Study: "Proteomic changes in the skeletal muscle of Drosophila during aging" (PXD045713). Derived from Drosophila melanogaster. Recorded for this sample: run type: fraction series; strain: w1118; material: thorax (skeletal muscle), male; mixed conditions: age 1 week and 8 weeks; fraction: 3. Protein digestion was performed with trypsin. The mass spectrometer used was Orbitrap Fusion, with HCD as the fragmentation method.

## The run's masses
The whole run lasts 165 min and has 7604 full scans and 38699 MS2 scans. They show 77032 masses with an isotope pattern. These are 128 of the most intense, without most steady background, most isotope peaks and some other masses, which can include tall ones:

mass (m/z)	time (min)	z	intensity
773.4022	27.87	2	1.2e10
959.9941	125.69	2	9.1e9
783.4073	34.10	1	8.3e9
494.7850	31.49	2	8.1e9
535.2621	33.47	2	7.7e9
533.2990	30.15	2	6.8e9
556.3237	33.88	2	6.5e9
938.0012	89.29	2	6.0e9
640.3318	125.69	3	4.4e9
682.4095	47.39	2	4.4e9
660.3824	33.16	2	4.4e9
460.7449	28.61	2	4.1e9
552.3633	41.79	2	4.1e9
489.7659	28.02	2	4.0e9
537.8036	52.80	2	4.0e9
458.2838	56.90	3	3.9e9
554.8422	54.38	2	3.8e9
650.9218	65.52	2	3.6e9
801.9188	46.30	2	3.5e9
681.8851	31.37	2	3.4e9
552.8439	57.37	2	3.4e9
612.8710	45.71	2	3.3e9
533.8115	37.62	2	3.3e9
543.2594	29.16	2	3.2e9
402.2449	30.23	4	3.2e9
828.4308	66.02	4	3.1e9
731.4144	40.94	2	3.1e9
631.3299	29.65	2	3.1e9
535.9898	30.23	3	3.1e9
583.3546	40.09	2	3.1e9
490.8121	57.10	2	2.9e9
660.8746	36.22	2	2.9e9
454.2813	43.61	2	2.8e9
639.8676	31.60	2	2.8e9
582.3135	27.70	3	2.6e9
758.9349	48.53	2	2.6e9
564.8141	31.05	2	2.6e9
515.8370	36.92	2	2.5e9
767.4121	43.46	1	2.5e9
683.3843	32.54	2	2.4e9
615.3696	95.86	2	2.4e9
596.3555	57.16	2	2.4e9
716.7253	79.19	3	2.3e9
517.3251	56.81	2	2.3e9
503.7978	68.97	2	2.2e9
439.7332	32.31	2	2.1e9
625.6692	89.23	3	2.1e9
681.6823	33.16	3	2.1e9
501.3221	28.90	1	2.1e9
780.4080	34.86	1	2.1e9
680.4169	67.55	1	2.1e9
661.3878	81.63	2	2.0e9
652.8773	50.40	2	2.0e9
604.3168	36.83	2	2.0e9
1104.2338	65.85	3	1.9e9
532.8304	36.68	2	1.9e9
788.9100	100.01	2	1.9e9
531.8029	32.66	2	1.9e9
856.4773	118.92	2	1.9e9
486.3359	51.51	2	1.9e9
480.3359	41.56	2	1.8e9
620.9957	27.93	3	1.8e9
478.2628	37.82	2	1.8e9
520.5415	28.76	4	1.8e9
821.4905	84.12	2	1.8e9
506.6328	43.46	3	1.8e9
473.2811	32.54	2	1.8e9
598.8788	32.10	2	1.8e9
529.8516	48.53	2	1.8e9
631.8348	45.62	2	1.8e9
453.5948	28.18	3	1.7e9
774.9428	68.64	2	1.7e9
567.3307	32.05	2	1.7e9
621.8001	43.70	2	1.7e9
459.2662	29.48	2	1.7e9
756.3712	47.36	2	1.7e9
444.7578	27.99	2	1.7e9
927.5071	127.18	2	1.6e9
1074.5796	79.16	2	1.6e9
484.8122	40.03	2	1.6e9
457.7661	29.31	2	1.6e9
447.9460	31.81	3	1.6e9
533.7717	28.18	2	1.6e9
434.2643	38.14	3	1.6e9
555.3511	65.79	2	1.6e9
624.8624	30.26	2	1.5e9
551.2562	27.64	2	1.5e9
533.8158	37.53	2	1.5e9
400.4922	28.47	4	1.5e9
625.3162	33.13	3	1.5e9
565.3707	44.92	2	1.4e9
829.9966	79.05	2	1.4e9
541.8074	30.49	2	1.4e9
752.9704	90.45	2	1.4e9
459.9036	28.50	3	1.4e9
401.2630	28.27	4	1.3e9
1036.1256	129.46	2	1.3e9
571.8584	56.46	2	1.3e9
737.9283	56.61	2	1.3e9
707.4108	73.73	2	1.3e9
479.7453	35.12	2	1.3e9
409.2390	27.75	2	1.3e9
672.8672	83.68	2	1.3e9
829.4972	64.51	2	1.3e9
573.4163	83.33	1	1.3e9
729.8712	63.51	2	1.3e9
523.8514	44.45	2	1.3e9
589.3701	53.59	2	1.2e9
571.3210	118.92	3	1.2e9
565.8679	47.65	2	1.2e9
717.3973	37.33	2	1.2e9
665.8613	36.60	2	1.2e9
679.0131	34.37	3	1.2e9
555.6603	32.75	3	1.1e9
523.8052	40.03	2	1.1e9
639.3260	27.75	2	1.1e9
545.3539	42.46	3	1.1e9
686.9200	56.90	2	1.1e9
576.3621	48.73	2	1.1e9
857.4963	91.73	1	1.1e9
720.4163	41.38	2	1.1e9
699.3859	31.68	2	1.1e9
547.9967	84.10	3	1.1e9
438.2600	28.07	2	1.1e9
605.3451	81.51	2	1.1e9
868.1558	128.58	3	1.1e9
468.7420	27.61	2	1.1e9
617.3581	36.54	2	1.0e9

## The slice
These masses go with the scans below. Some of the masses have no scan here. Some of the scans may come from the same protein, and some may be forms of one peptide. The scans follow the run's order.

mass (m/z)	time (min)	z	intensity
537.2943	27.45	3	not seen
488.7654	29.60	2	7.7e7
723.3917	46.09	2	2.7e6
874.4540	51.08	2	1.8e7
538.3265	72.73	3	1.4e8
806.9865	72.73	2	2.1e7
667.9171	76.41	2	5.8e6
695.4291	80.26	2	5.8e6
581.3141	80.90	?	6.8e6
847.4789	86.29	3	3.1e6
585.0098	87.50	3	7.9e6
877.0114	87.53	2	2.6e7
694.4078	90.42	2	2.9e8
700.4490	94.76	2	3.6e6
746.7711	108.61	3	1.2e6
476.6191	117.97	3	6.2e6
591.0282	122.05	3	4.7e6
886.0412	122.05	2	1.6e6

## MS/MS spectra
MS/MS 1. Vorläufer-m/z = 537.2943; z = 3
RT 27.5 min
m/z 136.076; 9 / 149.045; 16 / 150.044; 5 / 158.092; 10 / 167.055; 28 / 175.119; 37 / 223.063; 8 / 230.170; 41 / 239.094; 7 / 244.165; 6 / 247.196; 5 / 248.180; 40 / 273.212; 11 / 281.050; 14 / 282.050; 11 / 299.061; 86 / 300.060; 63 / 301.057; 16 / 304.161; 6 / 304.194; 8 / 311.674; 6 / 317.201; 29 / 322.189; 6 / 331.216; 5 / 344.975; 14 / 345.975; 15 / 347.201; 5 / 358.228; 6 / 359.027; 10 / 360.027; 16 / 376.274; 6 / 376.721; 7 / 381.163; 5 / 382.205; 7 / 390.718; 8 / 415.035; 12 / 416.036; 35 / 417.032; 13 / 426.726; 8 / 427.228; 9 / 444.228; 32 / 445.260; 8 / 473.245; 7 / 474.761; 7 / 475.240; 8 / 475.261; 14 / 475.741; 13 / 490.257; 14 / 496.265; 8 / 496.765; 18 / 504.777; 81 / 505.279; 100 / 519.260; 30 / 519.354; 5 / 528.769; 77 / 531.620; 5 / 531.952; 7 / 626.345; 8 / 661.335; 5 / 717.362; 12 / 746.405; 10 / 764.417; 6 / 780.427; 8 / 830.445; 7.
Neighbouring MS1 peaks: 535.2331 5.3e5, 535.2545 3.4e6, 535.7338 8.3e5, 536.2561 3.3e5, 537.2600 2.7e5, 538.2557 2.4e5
Call: (+229.16)-RQEHLNQTQAR
Confidence: favoured, 65%
Lower-ranked matches: other [outside chance, 35%]
Protein: BcDNA.GH06032 (BcDNA.GH06032, Q9Y139), if the peptide is right
Fragment annotation: y1-NH3 (158.092), y1 (175.119), intact tag (230.170), b3²⁺ (322.189), b4-NH3²⁺ (382.205), b4²⁺ (390.718), y4 (475.261), y8-NH3²⁺ (475.741), parent-NH3³⁺ (531.620), parent-NH3³⁺+i (531.952), b3-NH3 (626.345), y6 (717.362), b4 (780.427), y7 (830.445)

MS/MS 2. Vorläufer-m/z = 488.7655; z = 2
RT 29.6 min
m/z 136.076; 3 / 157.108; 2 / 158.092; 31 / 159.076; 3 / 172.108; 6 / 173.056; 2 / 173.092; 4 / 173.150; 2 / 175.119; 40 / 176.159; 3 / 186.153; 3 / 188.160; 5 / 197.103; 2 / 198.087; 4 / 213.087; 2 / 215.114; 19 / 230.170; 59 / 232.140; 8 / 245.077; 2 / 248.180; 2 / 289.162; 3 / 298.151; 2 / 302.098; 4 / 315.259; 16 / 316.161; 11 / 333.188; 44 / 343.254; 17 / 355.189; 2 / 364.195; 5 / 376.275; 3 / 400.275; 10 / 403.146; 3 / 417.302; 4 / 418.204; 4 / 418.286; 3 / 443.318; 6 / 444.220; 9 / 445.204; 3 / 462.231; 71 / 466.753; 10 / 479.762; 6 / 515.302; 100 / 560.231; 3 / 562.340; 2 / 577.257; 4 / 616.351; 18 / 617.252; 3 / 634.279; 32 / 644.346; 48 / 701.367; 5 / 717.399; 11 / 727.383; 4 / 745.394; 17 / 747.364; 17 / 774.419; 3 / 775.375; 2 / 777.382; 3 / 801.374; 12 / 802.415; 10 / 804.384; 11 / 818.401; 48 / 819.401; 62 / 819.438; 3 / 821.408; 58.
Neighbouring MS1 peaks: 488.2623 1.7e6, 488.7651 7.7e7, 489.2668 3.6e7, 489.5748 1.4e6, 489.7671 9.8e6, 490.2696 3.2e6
Call: (+229.16)-LGDETGR
Confidence: secure, 99%
Protein: Transmembrane protein 11 homolog, mitochondrial (Pmi, Q8IQ56)
Fragment annotation: y1-H2O (157.108), y1-NH3 (158.092), internal TG (159.076), internal GD (173.056), y1 (175.119), y2-NH3 (215.114), intact tag (230.170), y2 (232.140), internal DE (245.077), internal GDE (302.098), a1 (315.259), y3-NH3 (316.161), y3 (333.188), b1 (343.254), b2 (400.275), internal GDET (403.146), y4-H2O (444.220), y4-NH3 (445.204), y4 (462.231), parent-H2O²⁺ (479.762), b3 (515.302), y5-NH3 (560.231), y5 (577.257), a4 (616.351), y6-NH3 (617.252), y6 (634.279), b4 (644.346), a5 (717.399), b5-H2O (727.383), b5 (745.394), a6 (774.419), b6 (802.415)

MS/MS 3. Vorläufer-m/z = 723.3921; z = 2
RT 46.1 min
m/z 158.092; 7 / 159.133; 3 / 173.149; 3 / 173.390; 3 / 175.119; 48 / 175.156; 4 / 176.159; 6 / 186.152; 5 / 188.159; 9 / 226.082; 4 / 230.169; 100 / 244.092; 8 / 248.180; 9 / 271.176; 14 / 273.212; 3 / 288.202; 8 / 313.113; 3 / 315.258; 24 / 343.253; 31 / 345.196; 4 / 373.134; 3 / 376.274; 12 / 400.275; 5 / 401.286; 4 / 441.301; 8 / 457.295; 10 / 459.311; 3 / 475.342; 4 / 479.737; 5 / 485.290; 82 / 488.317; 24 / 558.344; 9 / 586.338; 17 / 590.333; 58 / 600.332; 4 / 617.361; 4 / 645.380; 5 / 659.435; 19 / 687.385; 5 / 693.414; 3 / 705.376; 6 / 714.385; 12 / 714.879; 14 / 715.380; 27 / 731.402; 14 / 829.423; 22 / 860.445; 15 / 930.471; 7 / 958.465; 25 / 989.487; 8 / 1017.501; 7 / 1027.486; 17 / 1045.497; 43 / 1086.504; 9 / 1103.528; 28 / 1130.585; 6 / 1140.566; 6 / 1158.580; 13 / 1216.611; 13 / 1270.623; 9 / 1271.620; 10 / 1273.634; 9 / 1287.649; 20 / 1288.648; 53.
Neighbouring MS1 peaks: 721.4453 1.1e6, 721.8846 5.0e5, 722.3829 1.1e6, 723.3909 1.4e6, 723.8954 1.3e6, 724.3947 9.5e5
Call: (+229.16)-LNEENESIIR
Confidence: secure, 99%
Protein: Autophagy-related 16, isoform F (Atg16, B7Z0R7)
Fragment annotation: y1-NH3 (158.092), y1 (175.119), internal NE-H2O (226.082), intact tag (230.169), internal NE (244.092), y2-NH3 (271.176), y2 (288.202), a1 (315.258), b1 (343.253), internal NEE (373.134), y3 (401.286), b2 (457.295), y4 (488.317), a3 (558.344), b3 (586.338), y5-NH3 (600.332), y5 (617.361), a4 (687.385), parent-H2O²⁺ (714.385), parent-NH3²⁺ (714.879), b4 (715.380), y6 (731.402), b5 (829.423), y7 (860.445), a6 (930.471), b6 (958.465), y8 (989.487), a7 (1017.501), b7-H2O (1027.486), b7 (1045.497), y9-NH3 (1086.504), y9 (1103.528), a8 (1130.585), b8-H2O (1140.566), b8 (1158.580)

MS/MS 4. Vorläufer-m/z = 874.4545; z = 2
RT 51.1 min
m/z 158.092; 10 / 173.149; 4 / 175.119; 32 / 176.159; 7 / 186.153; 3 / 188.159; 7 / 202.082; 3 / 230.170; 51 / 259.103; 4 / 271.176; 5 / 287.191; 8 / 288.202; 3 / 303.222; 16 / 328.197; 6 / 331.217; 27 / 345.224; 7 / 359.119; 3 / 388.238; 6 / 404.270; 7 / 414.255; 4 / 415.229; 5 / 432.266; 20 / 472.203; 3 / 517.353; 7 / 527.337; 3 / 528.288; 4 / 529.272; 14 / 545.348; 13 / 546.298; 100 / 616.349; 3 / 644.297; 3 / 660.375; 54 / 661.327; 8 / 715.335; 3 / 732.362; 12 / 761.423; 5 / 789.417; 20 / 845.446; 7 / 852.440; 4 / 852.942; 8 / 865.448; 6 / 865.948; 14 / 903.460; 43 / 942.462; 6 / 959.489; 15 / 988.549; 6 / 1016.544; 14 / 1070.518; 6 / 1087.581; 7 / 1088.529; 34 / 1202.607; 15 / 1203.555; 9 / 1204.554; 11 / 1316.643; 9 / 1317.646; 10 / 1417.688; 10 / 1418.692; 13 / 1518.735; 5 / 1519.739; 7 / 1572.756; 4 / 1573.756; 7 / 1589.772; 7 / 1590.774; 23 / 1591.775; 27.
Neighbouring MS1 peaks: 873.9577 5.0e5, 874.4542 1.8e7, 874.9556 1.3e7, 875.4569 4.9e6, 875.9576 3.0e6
Call: (+229.16)-TTLDENIADNSGLR
Confidence: secure, 99%
Protein: GH26575p (Nepl12, Q9VH96)
Fragment annotation: y1-NH3 (158.092), y1 (175.119), internal NS (202.082), intact tag (230.170), internal NSG (259.103), y2-NH3 (271.176), y2 (288.202), a1 (303.222), y3-NH3 (328.197), b1 (331.217), y3 (345.224), internal DEN (359.119), a2 (404.270), b2-H2O (414.255), y4-NH3 (415.229), b2 (432.266), internal LDEN (472.203), a3 (517.353), b3-H2O (527.337), y5-H2O (528.288), y5-NH3 (529.272), b3 (545.348), y5 (546.298), y6-NH3 (644.297), b4 (660.375), y6 (661.327), y7-NH3 (715.335), y7 (732.362), a5 (761.423), b5 (789.417), y8 (845.446), parent-H2O²⁺ (865.448), parent-NH3²⁺ (865.948), b6 (903.460), y9-NH3 (942.462), y9 (959.489), a7 (988.549), b7 (1016.544), y10-H2O (1070.518), b8 (1087.581), y10 (1088.529), b9 (1202.607), y11 (1203.555), y11+i (1204.554), b10 (1316.643), b10+i (1317.646), y13 (1417.688), y13+i (1418.692)

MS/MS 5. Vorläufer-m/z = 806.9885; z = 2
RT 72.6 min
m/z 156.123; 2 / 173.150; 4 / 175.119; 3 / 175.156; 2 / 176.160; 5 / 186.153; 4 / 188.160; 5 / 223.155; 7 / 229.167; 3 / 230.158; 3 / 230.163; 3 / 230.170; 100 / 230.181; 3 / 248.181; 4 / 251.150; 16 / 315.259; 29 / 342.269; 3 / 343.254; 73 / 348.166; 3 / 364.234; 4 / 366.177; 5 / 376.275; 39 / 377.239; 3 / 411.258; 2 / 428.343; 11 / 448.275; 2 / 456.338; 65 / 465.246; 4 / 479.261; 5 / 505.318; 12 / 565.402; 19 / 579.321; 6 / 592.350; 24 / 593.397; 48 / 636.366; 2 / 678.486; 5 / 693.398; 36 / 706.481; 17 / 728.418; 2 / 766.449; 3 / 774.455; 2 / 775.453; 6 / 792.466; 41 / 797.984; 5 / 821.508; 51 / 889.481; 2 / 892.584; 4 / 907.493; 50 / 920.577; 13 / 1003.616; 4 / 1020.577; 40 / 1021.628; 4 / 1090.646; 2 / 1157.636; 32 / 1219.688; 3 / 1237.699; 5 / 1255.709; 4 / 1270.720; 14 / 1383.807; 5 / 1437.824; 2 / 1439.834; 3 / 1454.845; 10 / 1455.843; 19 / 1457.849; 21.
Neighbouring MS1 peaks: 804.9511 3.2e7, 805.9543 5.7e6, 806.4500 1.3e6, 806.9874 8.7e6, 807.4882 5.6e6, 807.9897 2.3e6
Call: (+229.16)-LLHLDVTSEK(+229.16)
Confidence: secure, 99%
Protein: GH26015p (Dmel\CG8888, Q7K3N4)
Fragment annotation: internal LH-CO (223.155), intact tag (230.170), internal LH (251.150), a1 (315.259), b1 (343.254), internal LHL (364.234), internal HLD (366.177), y1 (376.275), b5²⁺ (411.258), a2 (428.343), b2 (456.338), internal HLDV (465.246), internal LHLD (479.261), y2 (505.318), a3 (565.402), y8²⁺ (579.321), y3 (592.350), b3 (593.397), a4 (678.486), y4 (693.398), b4 (706.481), y5-H2O (774.455), y5 (792.466), parent-H2O²⁺ (797.984), b5 (821.508), y6-H2O (889.481), a6 (892.584), y6 (907.493), b6 (920.577), b7-H2O (1003.616), y7 (1020.577), b7 (1021.628), b8-H2O (1090.646), y8 (1157.636), b9-H2O (1219.688), b9 (1237.699), y9 (1270.720)

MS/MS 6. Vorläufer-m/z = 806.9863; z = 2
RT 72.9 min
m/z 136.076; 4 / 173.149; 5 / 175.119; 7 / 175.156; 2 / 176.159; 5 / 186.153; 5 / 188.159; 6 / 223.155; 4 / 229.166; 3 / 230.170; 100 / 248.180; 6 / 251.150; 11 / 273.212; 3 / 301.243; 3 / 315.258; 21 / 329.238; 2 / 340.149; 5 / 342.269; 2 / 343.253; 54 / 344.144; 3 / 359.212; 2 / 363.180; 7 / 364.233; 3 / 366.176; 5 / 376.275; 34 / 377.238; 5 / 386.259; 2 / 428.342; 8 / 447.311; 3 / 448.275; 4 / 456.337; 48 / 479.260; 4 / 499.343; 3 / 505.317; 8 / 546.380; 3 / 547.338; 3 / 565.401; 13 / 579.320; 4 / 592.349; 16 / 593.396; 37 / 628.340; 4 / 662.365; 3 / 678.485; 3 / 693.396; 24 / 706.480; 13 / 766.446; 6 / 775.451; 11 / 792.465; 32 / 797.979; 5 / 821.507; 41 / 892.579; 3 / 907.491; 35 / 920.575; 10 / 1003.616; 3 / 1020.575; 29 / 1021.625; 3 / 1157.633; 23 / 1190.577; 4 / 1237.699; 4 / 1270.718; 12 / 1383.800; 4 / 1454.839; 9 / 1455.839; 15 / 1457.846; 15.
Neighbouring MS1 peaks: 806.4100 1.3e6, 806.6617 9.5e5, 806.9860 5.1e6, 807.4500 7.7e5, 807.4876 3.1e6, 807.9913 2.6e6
Same precursor as scan 5 and at about the same time. Shared peaks include that scan's y3, y4, y5, y6, y7, y8, y8²⁺ and y9.
Call: (+229.16)-LLHLDVTSEK(+229.16)
Confidence: secure, 99%
Protein: GH26015p (Dmel\CG8888, Q7K3N4)
Fragment annotation: internal LH-CO (223.155), intact tag (230.170), internal LH (251.150), a1 (315.258), b1 (343.253), internal LHL (364.233), internal HLD (366.176), y1 (376.275), a2 (428.342), b2 (456.337), internal LHLD (479.260), y2 (505.317), a3 (565.401), y8²⁺ (579.320), y3 (592.349), b3 (593.396), a4 (678.485), y4 (693.396), b4 (706.480), y5 (792.465), parent-H2O²⁺ (797.979), b5 (821.507), a6 (892.579), y6 (907.491), b6 (920.575), b7-H2O (1003.616), y7 (1020.575), b7 (1021.625), y8 (1157.633), b9 (1237.699), y9 (1270.718)

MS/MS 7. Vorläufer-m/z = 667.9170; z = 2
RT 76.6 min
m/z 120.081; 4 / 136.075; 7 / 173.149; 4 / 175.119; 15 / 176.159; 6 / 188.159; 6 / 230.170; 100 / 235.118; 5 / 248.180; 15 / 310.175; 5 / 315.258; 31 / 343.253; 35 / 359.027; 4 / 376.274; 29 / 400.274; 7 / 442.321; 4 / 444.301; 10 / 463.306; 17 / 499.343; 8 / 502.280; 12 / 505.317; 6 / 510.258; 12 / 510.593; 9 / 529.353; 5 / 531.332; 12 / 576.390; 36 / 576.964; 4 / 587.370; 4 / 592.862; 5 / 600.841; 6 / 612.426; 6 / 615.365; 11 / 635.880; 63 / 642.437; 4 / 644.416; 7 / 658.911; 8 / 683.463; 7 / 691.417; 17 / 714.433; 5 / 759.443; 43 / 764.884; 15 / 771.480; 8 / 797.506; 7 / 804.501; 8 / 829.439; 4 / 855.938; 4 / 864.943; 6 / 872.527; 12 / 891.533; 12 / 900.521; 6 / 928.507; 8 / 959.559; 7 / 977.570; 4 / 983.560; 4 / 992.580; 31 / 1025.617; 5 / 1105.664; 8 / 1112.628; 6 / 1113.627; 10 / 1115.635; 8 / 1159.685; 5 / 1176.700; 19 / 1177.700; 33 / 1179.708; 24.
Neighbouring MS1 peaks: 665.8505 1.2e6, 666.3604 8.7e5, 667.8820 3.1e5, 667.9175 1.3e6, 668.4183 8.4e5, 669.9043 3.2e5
Call: (+229.16)-ITSLDLSK(+229.16)
Confidence: secure, 99%
Protein: Autophagy-related 16, isoform F (Atg16, B7Z0R7)
Fragment annotation: intact tag (230.170), a1 (315.258), b1 (343.253), y1 (376.274), b2 (444.301), y2 (463.306), b3 (531.332), y3 (576.390), b4 (644.416), parent-H2O²⁺ (658.911), y4 (691.417), b5 (759.443), y5 (804.501), b6 (872.527), y6 (891.533), b7 (959.559), y7 (992.580)

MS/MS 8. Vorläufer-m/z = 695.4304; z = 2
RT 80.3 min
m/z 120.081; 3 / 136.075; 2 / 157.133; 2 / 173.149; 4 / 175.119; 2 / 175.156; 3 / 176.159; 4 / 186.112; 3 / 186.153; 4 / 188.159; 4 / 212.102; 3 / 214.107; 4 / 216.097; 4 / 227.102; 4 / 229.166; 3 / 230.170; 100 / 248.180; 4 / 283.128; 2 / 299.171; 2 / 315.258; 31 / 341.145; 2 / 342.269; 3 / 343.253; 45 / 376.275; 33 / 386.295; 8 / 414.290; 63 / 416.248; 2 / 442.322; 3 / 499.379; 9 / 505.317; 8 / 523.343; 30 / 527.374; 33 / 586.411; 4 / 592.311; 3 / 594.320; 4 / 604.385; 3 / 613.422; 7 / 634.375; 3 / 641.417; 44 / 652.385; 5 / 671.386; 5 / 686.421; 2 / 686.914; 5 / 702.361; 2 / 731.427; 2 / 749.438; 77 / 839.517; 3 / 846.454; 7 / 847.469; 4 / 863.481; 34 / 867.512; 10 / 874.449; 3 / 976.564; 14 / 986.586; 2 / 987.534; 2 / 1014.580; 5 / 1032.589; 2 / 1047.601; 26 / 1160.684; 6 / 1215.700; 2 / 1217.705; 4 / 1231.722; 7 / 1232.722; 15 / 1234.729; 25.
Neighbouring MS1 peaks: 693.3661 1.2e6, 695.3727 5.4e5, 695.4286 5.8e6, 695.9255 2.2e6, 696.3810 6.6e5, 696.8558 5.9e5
Call: (+229.16)-IAINPEFK(+229.16)
Confidence: secure, 99%
Protein: FI16821p1 (lox2-RA, H0RNL9)
Fragment annotation: Imm-F (120.081), internal NP (212.102), internal PE (227.102), intact tag (230.170), internal AIN (299.171), a1 (315.258), internal NPE (341.145), b1 (343.253), y1 (376.275), a2 (386.295), b2 (414.290), a3 (499.379), y2 (523.343), b3 (527.374), a4 (613.422), y3-H2O (634.375), b4 (641.417), y3 (652.385), parent-H2O²⁺ (686.421), parent-NH3²⁺ (686.914), y4-H2O (731.427), y4 (749.438), a6 (839.517), y5-NH3 (846.454), y5 (863.481), b6 (867.512), y6 (976.564), a7 (986.586), b7 (1014.580), y7 (1047.601)

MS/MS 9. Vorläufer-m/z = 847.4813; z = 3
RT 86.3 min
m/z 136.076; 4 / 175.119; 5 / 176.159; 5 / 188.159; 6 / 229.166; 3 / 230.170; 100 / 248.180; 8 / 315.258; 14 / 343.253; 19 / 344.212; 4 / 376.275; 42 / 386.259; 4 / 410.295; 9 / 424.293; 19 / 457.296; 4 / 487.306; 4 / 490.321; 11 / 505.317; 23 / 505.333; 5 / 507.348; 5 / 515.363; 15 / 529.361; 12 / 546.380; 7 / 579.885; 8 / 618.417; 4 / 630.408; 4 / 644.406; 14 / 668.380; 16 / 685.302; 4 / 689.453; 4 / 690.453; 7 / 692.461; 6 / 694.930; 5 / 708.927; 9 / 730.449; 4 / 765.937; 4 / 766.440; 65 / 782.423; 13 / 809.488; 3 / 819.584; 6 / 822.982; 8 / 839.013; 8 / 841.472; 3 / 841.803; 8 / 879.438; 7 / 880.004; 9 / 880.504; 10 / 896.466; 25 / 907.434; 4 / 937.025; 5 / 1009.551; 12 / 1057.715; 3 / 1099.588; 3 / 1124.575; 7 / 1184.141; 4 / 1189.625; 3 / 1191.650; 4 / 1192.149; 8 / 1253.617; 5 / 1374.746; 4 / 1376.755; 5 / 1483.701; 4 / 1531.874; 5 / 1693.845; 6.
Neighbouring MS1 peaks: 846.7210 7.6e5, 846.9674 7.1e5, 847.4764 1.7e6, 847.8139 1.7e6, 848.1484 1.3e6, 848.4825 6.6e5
Call: (+229.16)-IFK(+229.16)PITEEDINNYEK(+229.16)
Confidence: secure, 99%
Protein: J domain-containing protein CG6693 (CG6693, Q9VGR7)
Fragment annotation: Imm-Y (136.076), intact tag (230.170), a1 (315.258), b1 (343.253), y1 (376.275), b3²⁺ (424.293), y2-H2O (487.306), b2 (490.321), y2 (505.317), internal FK(+229.16) (505.333), b5²⁺ (529.361), b6²⁺ (579.885), b7²⁺ (644.406), y3 (668.380), internal PITEED (685.302), b8²⁺ (708.927), b9²⁺ (766.440), y4 (782.423), a3 (819.584), b10²⁺ (822.982), parent-H2O³⁺ (841.472), parent-NH3³⁺ (841.803), y5-NH3 (879.438), b11²⁺ (880.004), b11²⁺+i (880.504), y5 (896.466), b12²⁺ (937.025), y6 (1009.551), b5 (1057.715), y14²⁺ (1099.588), y7 (1124.575), y8 (1253.617), y10 (1483.701), b9 (1531.874), y12 (1693.845)

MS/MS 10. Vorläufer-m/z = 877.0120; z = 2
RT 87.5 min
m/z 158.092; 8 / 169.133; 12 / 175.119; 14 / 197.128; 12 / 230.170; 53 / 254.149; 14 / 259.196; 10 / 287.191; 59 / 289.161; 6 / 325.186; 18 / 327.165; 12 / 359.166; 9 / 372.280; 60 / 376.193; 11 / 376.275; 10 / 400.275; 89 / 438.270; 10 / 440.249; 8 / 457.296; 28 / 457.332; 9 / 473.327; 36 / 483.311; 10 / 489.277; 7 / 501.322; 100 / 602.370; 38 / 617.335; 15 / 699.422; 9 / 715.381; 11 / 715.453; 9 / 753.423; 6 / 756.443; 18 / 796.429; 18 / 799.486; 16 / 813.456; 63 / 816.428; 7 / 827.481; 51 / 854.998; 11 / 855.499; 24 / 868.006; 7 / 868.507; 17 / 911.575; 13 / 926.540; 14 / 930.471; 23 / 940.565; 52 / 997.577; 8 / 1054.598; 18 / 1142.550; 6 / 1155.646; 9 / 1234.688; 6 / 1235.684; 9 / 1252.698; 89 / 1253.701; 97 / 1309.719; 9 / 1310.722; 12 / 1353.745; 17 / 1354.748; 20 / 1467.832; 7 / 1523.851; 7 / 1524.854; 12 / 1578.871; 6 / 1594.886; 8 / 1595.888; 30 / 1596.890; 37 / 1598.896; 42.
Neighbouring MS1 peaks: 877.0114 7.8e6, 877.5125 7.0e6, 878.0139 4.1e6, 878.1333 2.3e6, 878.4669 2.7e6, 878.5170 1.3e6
Call: (+229.16)-GLTPTGALPVGALSGGR
Confidence: secure, 99%
Protein: Serine/threonine-protein phosphatase 2B catalytic subunit 1 (CanA1, P48456)
Fragment annotation: y1-NH3 (158.092), internal PV-CO (169.133), y1 (175.119), internal PV (197.128), intact tag (230.170), internal PVG (254.149), a1 (259.196), b1 (287.191), y3 (289.161), internal PVGA (325.186), internal PTGA (327.165), y4-NH3 (359.166), a2 (372.280), y4 (376.193), b2 (400.275), internal PVGAL (438.270), internal PTGAL (440.249), a3 (473.327), b3-H2O (483.311), y5 (489.277), b3 (501.322), y7 (617.335), b5 (699.422), b6 (756.443), y9-NH3 (796.429), a7 (799.486), y9 (813.456), b7 (827.481), parent-H2O²⁺ (868.006), y10 (926.540), b8 (940.565), y11 (997.577), y12 (1054.598), y13 (1155.646), y14-H2O (1234.688), y14-H2O+i (1235.684), y14 (1252.698), y14+i (1253.701), y15 (1353.745), y15+i (1354.748)

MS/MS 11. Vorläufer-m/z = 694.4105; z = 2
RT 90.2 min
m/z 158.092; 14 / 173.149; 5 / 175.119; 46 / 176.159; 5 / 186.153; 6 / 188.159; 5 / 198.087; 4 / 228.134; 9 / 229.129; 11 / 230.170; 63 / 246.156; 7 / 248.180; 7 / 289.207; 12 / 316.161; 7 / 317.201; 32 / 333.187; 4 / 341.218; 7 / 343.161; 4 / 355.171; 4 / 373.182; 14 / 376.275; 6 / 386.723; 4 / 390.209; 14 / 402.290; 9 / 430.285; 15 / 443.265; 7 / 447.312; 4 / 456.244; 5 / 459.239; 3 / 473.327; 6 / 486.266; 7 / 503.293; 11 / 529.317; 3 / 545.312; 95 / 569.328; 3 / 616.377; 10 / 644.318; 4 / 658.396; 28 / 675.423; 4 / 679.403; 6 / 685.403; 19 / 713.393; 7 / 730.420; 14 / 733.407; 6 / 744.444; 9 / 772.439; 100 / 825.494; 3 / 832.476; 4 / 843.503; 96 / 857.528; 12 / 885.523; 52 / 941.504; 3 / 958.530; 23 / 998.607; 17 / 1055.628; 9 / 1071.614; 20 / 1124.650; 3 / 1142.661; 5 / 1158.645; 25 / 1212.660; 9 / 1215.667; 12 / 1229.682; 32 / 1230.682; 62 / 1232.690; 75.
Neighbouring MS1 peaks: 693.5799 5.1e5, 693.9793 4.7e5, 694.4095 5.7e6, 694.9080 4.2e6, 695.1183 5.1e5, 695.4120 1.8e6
Call: (+229.16)-SLDLNLLGSAR
Confidence: secure, 99%
Protein: GH26015p (Dmel\CG8888, Q7K3N4)
Fragment annotation: y1-NH3 (158.092), y1 (175.119), internal LN (228.134), y2-NH3 (229.129), intact tag (230.170), y2 (246.156), a1 (289.207), y3-NH3 (316.161), b1 (317.201), y3 (333.187), internal LNL (341.218), internal DLN (343.161), y4-NH3 (373.182), y4 (390.209), a2 (402.290), b2 (430.285), internal LDLN (456.244), y5-NH3 (486.266), y5 (503.293), b3 (545.312), y6 (616.377), b4 (658.396), parent-H2O²⁺ (685.403), y7-NH3 (713.393), y7 (730.420), a5 (744.444), b5 (772.439), y8-H2O (825.494), y8 (843.503), a6 (857.528), b6 (885.523), y9-NH3 (941.504), y9 (958.530), b7 (998.607), b8 (1055.628), y10 (1071.614), b9-H2O (1124.650), b9 (1142.661)

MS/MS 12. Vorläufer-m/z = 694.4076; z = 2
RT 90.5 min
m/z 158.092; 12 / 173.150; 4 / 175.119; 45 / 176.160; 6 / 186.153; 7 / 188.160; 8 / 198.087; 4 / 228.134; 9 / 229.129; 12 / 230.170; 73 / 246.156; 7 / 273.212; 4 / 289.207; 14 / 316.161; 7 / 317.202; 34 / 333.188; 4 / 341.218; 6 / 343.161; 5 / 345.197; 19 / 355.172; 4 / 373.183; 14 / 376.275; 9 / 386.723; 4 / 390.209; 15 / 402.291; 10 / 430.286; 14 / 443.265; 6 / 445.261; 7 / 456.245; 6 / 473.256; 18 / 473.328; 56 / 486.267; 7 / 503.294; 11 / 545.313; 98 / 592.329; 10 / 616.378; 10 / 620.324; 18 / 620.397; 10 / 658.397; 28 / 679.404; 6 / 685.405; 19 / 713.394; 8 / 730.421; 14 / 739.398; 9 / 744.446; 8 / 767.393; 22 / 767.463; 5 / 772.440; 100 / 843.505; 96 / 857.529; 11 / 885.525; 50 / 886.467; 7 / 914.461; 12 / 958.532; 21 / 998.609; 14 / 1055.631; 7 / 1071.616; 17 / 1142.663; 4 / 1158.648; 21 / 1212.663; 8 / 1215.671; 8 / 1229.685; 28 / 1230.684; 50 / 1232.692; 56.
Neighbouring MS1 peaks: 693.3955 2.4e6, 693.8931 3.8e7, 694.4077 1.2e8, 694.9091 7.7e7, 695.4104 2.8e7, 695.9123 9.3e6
Same precursor as scan 11 and at about the same time. Shared peaks include scan 11's y3, y4, y5, y6, y7, y8, y9 and y10.
Call: (+229.16)-SLDLNLLGSAR
Confidence: secure, 99%
Protein: GH26015p (Dmel\CG8888, Q7K3N4)
Fragment annotation: y1-NH3 (158.092), y1 (175.119), internal LN (228.134), y2-NH3 (229.129), intact tag (230.170), y2 (246.156), a1 (289.207), y3-NH3 (316.161), b1 (317.202), y3 (333.188), internal LNL (341.218), internal DLN (343.161), y4-NH3 (373.183), y4 (390.209), a2 (402.291), b2 (430.286), internal LDLN (456.245), y5-NH3 (486.267), y5 (503.294), b3 (545.313), y6 (616.378), b4 (658.397), parent-H2O²⁺ (685.405), y7-NH3 (713.394), y7 (730.421), a5 (744.446), b5 (772.440), y8 (843.505), a6 (857.529), b6 (885.525), y9 (958.532), b7 (998.609), b8 (1055.631), y10 (1071.616), b9 (1142.663)

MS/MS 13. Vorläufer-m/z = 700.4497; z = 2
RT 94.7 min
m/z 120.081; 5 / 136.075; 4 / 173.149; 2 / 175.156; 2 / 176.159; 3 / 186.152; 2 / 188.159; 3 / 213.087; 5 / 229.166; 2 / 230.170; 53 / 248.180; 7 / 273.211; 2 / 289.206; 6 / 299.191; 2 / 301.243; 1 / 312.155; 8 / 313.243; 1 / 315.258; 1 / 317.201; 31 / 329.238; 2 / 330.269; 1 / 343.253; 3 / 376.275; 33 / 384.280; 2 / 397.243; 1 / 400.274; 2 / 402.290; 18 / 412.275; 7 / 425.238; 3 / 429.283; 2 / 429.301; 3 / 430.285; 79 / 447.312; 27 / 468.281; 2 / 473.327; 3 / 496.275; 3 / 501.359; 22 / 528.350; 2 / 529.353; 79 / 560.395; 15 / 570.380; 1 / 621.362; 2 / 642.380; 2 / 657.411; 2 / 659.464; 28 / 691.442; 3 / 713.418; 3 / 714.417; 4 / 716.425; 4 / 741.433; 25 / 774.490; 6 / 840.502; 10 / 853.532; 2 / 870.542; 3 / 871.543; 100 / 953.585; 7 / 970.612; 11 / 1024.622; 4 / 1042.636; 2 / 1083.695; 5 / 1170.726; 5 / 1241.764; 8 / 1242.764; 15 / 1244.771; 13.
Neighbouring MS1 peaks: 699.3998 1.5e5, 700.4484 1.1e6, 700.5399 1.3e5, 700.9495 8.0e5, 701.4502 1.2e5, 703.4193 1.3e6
Call: (+229.16)-SLVPDVLAK(+229.16)
Confidence: secure, 99%
Protein: DNA ligase (DNAlig3, Q9VG84)
Fragment annotation: internal PD (213.087), intact tag (230.170), a1 (289.206), internal VPD (312.155), b1 (317.201), y1 (376.275), a2 (402.290), b2-H2O (412.275), internal LVPD (425.238), y2-H2O (429.301), b2 (430.285), y2 (447.312), internal PDVLA (496.275), a3 (501.359), b3 (529.353), y3 (560.395), y4 (659.464), parent-H2O²⁺ (691.442), b5 (741.433), y5 (774.490), b6 (840.502), y6-H2O (853.532), y6 (871.543), b7 (953.585), y7 (970.612), b8 (1024.622), y8 (1083.695)

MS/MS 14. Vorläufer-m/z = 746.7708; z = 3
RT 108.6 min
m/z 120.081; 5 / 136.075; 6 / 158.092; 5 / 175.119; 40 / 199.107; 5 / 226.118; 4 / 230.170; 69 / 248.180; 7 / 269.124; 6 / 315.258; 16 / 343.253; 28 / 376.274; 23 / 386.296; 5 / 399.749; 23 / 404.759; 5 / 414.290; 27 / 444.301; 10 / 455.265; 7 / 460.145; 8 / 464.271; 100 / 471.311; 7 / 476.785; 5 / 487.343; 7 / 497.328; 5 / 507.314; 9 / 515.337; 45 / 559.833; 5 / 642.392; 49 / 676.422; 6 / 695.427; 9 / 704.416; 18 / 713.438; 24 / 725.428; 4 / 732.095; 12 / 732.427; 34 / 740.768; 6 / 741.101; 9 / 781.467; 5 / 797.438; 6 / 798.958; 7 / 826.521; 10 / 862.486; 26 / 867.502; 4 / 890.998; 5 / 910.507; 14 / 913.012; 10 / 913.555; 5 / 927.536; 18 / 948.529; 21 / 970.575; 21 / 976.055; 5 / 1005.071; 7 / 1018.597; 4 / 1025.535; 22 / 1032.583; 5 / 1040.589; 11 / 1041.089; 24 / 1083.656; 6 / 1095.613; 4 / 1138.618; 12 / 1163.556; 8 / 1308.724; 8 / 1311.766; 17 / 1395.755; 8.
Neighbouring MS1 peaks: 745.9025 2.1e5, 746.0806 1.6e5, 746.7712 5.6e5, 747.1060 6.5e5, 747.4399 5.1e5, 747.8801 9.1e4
Call: (+229.16)-LATPTLSGLLDERPGVTIR
Confidence: secure, 99%
Protein: Trafficking kinesin-binding protein milt (milt, Q960V3)
Fragment annotation: y1-NH3 (158.092), y1 (175.119), internal TP (199.107), intact tag (230.170), a1 (315.258), b1 (343.253), a2 (386.296), y7²⁺ (399.749), b2 (414.290), y8-H2O²⁺ (455.265), y8²⁺ (464.271), a3 (487.343), b3-H2O (497.328), b3 (515.337), y6 (642.392), b5-H2O (695.427), b5 (713.438), parent-H2O³⁺ (740.768), parent-NH3³⁺ (741.101), y7-NH3 (781.467), b13²⁺ (798.958), b6 (826.521), y16²⁺ (862.486), y8-NH3 (910.507), y17²⁺ (913.012), b7 (913.555), y8 (927.536), y18²⁺ (948.529), b8 (970.575), b17²⁺ (976.055), y9-NH3 (1025.535), b9 (1083.656), y10-NH3 (1138.618), y12-NH3 (1308.724), b11 (1311.766), y13-NH3 (1395.755)

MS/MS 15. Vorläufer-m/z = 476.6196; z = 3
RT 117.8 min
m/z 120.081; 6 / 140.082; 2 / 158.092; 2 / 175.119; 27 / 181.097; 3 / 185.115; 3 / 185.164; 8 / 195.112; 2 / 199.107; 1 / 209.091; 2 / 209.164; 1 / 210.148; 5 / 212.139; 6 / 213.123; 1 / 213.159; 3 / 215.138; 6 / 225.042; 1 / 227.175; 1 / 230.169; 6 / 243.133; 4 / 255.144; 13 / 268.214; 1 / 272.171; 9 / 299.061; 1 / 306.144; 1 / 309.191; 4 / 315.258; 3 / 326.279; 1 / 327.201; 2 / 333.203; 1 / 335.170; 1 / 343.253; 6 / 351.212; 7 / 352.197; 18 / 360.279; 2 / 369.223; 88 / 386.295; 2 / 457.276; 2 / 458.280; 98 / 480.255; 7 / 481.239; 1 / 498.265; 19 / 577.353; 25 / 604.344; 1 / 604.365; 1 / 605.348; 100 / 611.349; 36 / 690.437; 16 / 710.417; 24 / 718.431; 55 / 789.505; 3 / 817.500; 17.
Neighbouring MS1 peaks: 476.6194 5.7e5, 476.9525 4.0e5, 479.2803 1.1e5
Call: (+229.16)-LDFIVIEPPR
Confidence: secure, 99%
Protein: Transmembrane protein 11 homolog, mitochondrial (Pmi, Q8IQ56)
Fragment annotation: Imm-F (120.081), y1-NH3 (158.092), y1 (175.119), y3²⁺ (185.115), internal IV-CO (185.164), internal PP (195.112), internal IV (213.159), internal IE-CO (215.138), intact tag (230.169), internal IE (243.133), y2-NH3 (255.144), y2 (272.171), a1 (315.258), b1 (343.253), y3-H2O (351.212), y3-NH3 (352.197), y3 (369.223), b2 (458.280), y4-H2O (480.255), y4-NH3 (481.239), y4 (498.265), a3 (577.353), b3 (605.348), y5 (611.349), a4 (690.437), y6 (710.417), b4 (718.431), a5 (789.505), b5 (817.500)

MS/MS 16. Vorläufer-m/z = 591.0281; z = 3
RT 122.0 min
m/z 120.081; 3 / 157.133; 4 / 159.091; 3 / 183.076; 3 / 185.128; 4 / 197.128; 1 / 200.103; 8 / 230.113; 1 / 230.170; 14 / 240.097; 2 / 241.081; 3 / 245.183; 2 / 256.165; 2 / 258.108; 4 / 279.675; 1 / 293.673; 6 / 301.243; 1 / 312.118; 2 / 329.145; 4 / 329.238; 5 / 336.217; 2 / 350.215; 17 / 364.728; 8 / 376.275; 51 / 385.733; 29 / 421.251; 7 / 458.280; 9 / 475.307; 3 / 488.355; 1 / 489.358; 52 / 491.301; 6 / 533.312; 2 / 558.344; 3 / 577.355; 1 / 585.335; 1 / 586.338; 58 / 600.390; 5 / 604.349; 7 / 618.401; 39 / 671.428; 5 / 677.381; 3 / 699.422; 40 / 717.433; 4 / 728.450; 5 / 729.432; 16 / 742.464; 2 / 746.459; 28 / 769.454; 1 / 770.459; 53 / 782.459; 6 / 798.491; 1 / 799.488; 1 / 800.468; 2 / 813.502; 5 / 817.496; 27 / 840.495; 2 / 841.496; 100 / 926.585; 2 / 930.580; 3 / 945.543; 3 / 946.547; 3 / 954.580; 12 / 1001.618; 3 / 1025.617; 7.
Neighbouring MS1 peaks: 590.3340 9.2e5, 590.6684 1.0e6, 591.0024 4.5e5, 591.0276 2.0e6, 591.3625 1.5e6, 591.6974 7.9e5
Call: (+229.16)-VEQIAAIAQELK(+229.16)
Confidence: secure, 99%
Protein: MIP17082p (Actn-RC, D3DMU2)
Fragment annotation: internal IA-CO (157.133), internal IA (185.128), internal AQ (200.103), internal EQ-CO (230.113), intact tag (230.170), internal EQ-H2O (240.097), y2²⁺ (245.183), internal IAA (256.165), internal EQ (258.108), a1 (301.243), internal AQE (329.145), b1 (329.238), y4-H2O²⁺ (364.728), y1 (376.275), b2 (458.280), y2 (489.358), a3 (558.344), b3 (586.338), y3-H2O (600.390), y3 (618.401), a4 (671.428), b4 (699.422), y4-H2O (728.450), y4-NH3 (729.432), a5 (742.464), y4 (746.459), b5 (770.459), y5-H2O (799.488), y5-NH3 (800.468), a6 (813.502), y5 (817.496), b6 (841.496), a7 (926.585), y6 (930.580), b7 (954.580), y7 (1001.618), b8 (1025.617)

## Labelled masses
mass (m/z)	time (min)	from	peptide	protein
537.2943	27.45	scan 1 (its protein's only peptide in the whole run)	(+229.16)-RQEHLNQTQAR (uncertain)	BcDNA.GH06032 (Q9Y139), if the peptide is right (rests on one peptide)
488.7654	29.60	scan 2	(+229.16)-LGDETGR	Pmi
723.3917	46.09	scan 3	(+229.16)-LNEENESIIR	Atg16
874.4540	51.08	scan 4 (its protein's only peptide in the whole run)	(+229.16)-TTLDENIADNSGLR	Nepl12 (rests on one peptide)
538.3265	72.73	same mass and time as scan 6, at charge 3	(+229.16)-LLHLDVTSEK(+229.16)	GH26015p (Q7K3N4)
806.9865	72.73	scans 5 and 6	(+229.16)-LLHLDVTSEK(+229.16)	GH26015p (Q7K3N4)
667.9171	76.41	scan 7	(+229.16)-ITSLDLSK(+229.16)	Atg16
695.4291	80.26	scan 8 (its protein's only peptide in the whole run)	(+229.16)-IAINPEFK(+229.16)	lox2-RA (rests on one peptide)
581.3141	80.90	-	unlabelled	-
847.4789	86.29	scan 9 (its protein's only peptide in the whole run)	(+229.16)-IFK(+229.16)PITEEDINNYEK(+229.16)	CG6693 (rests on one peptide)
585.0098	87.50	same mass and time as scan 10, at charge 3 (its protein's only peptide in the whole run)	(+229.16)-GLTPTGALPVGALSGGR	CanA1 (rests on one peptide)
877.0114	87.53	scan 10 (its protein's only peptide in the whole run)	(+229.16)-GLTPTGALPVGALSGGR	CanA1 (rests on one peptide)
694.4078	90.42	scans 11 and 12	(+229.16)-SLDLNLLGSAR	GH26015p (Q7K3N4)
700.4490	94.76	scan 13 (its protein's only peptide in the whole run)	(+229.16)-SLVPDVLAK(+229.16)	DNAlig3 (rests on one peptide)
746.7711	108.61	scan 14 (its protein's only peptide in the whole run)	(+229.16)-LATPTLSGLLDERPGVTIR	milt (rests on one peptide)
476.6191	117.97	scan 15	(+229.16)-LDFIVIEPPR	Pmi
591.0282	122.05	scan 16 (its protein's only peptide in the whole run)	(+229.16)-VEQIAAIAQELK(+229.16)	Actn-RC (rests on one peptide)
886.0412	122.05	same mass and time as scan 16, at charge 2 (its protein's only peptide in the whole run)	(+229.16)-VEQIAAIAQELK(+229.16)	Actn-RC (rests on one peptide)

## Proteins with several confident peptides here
- Scans 2 and 15: 2 peptides of Transmembrane protein 11 homolog, mitochondrial (Pmi, Q8IQ56). These scans cover residues 43-59 of its 182 residues.
- Scans 3 and 7: 2 peptides of Autophagy-related 16, isoform F (Atg16, B7Z0R7). These scans cover residues 196-205 and 498-505 of its 612 residues.
- Scans 5, 6, 11 and 12: 2 peptides of GH26015p (Dmel\CG8888, Q7K3N4). These scans cover residues 149-158 and 204-214 of its 388 residues.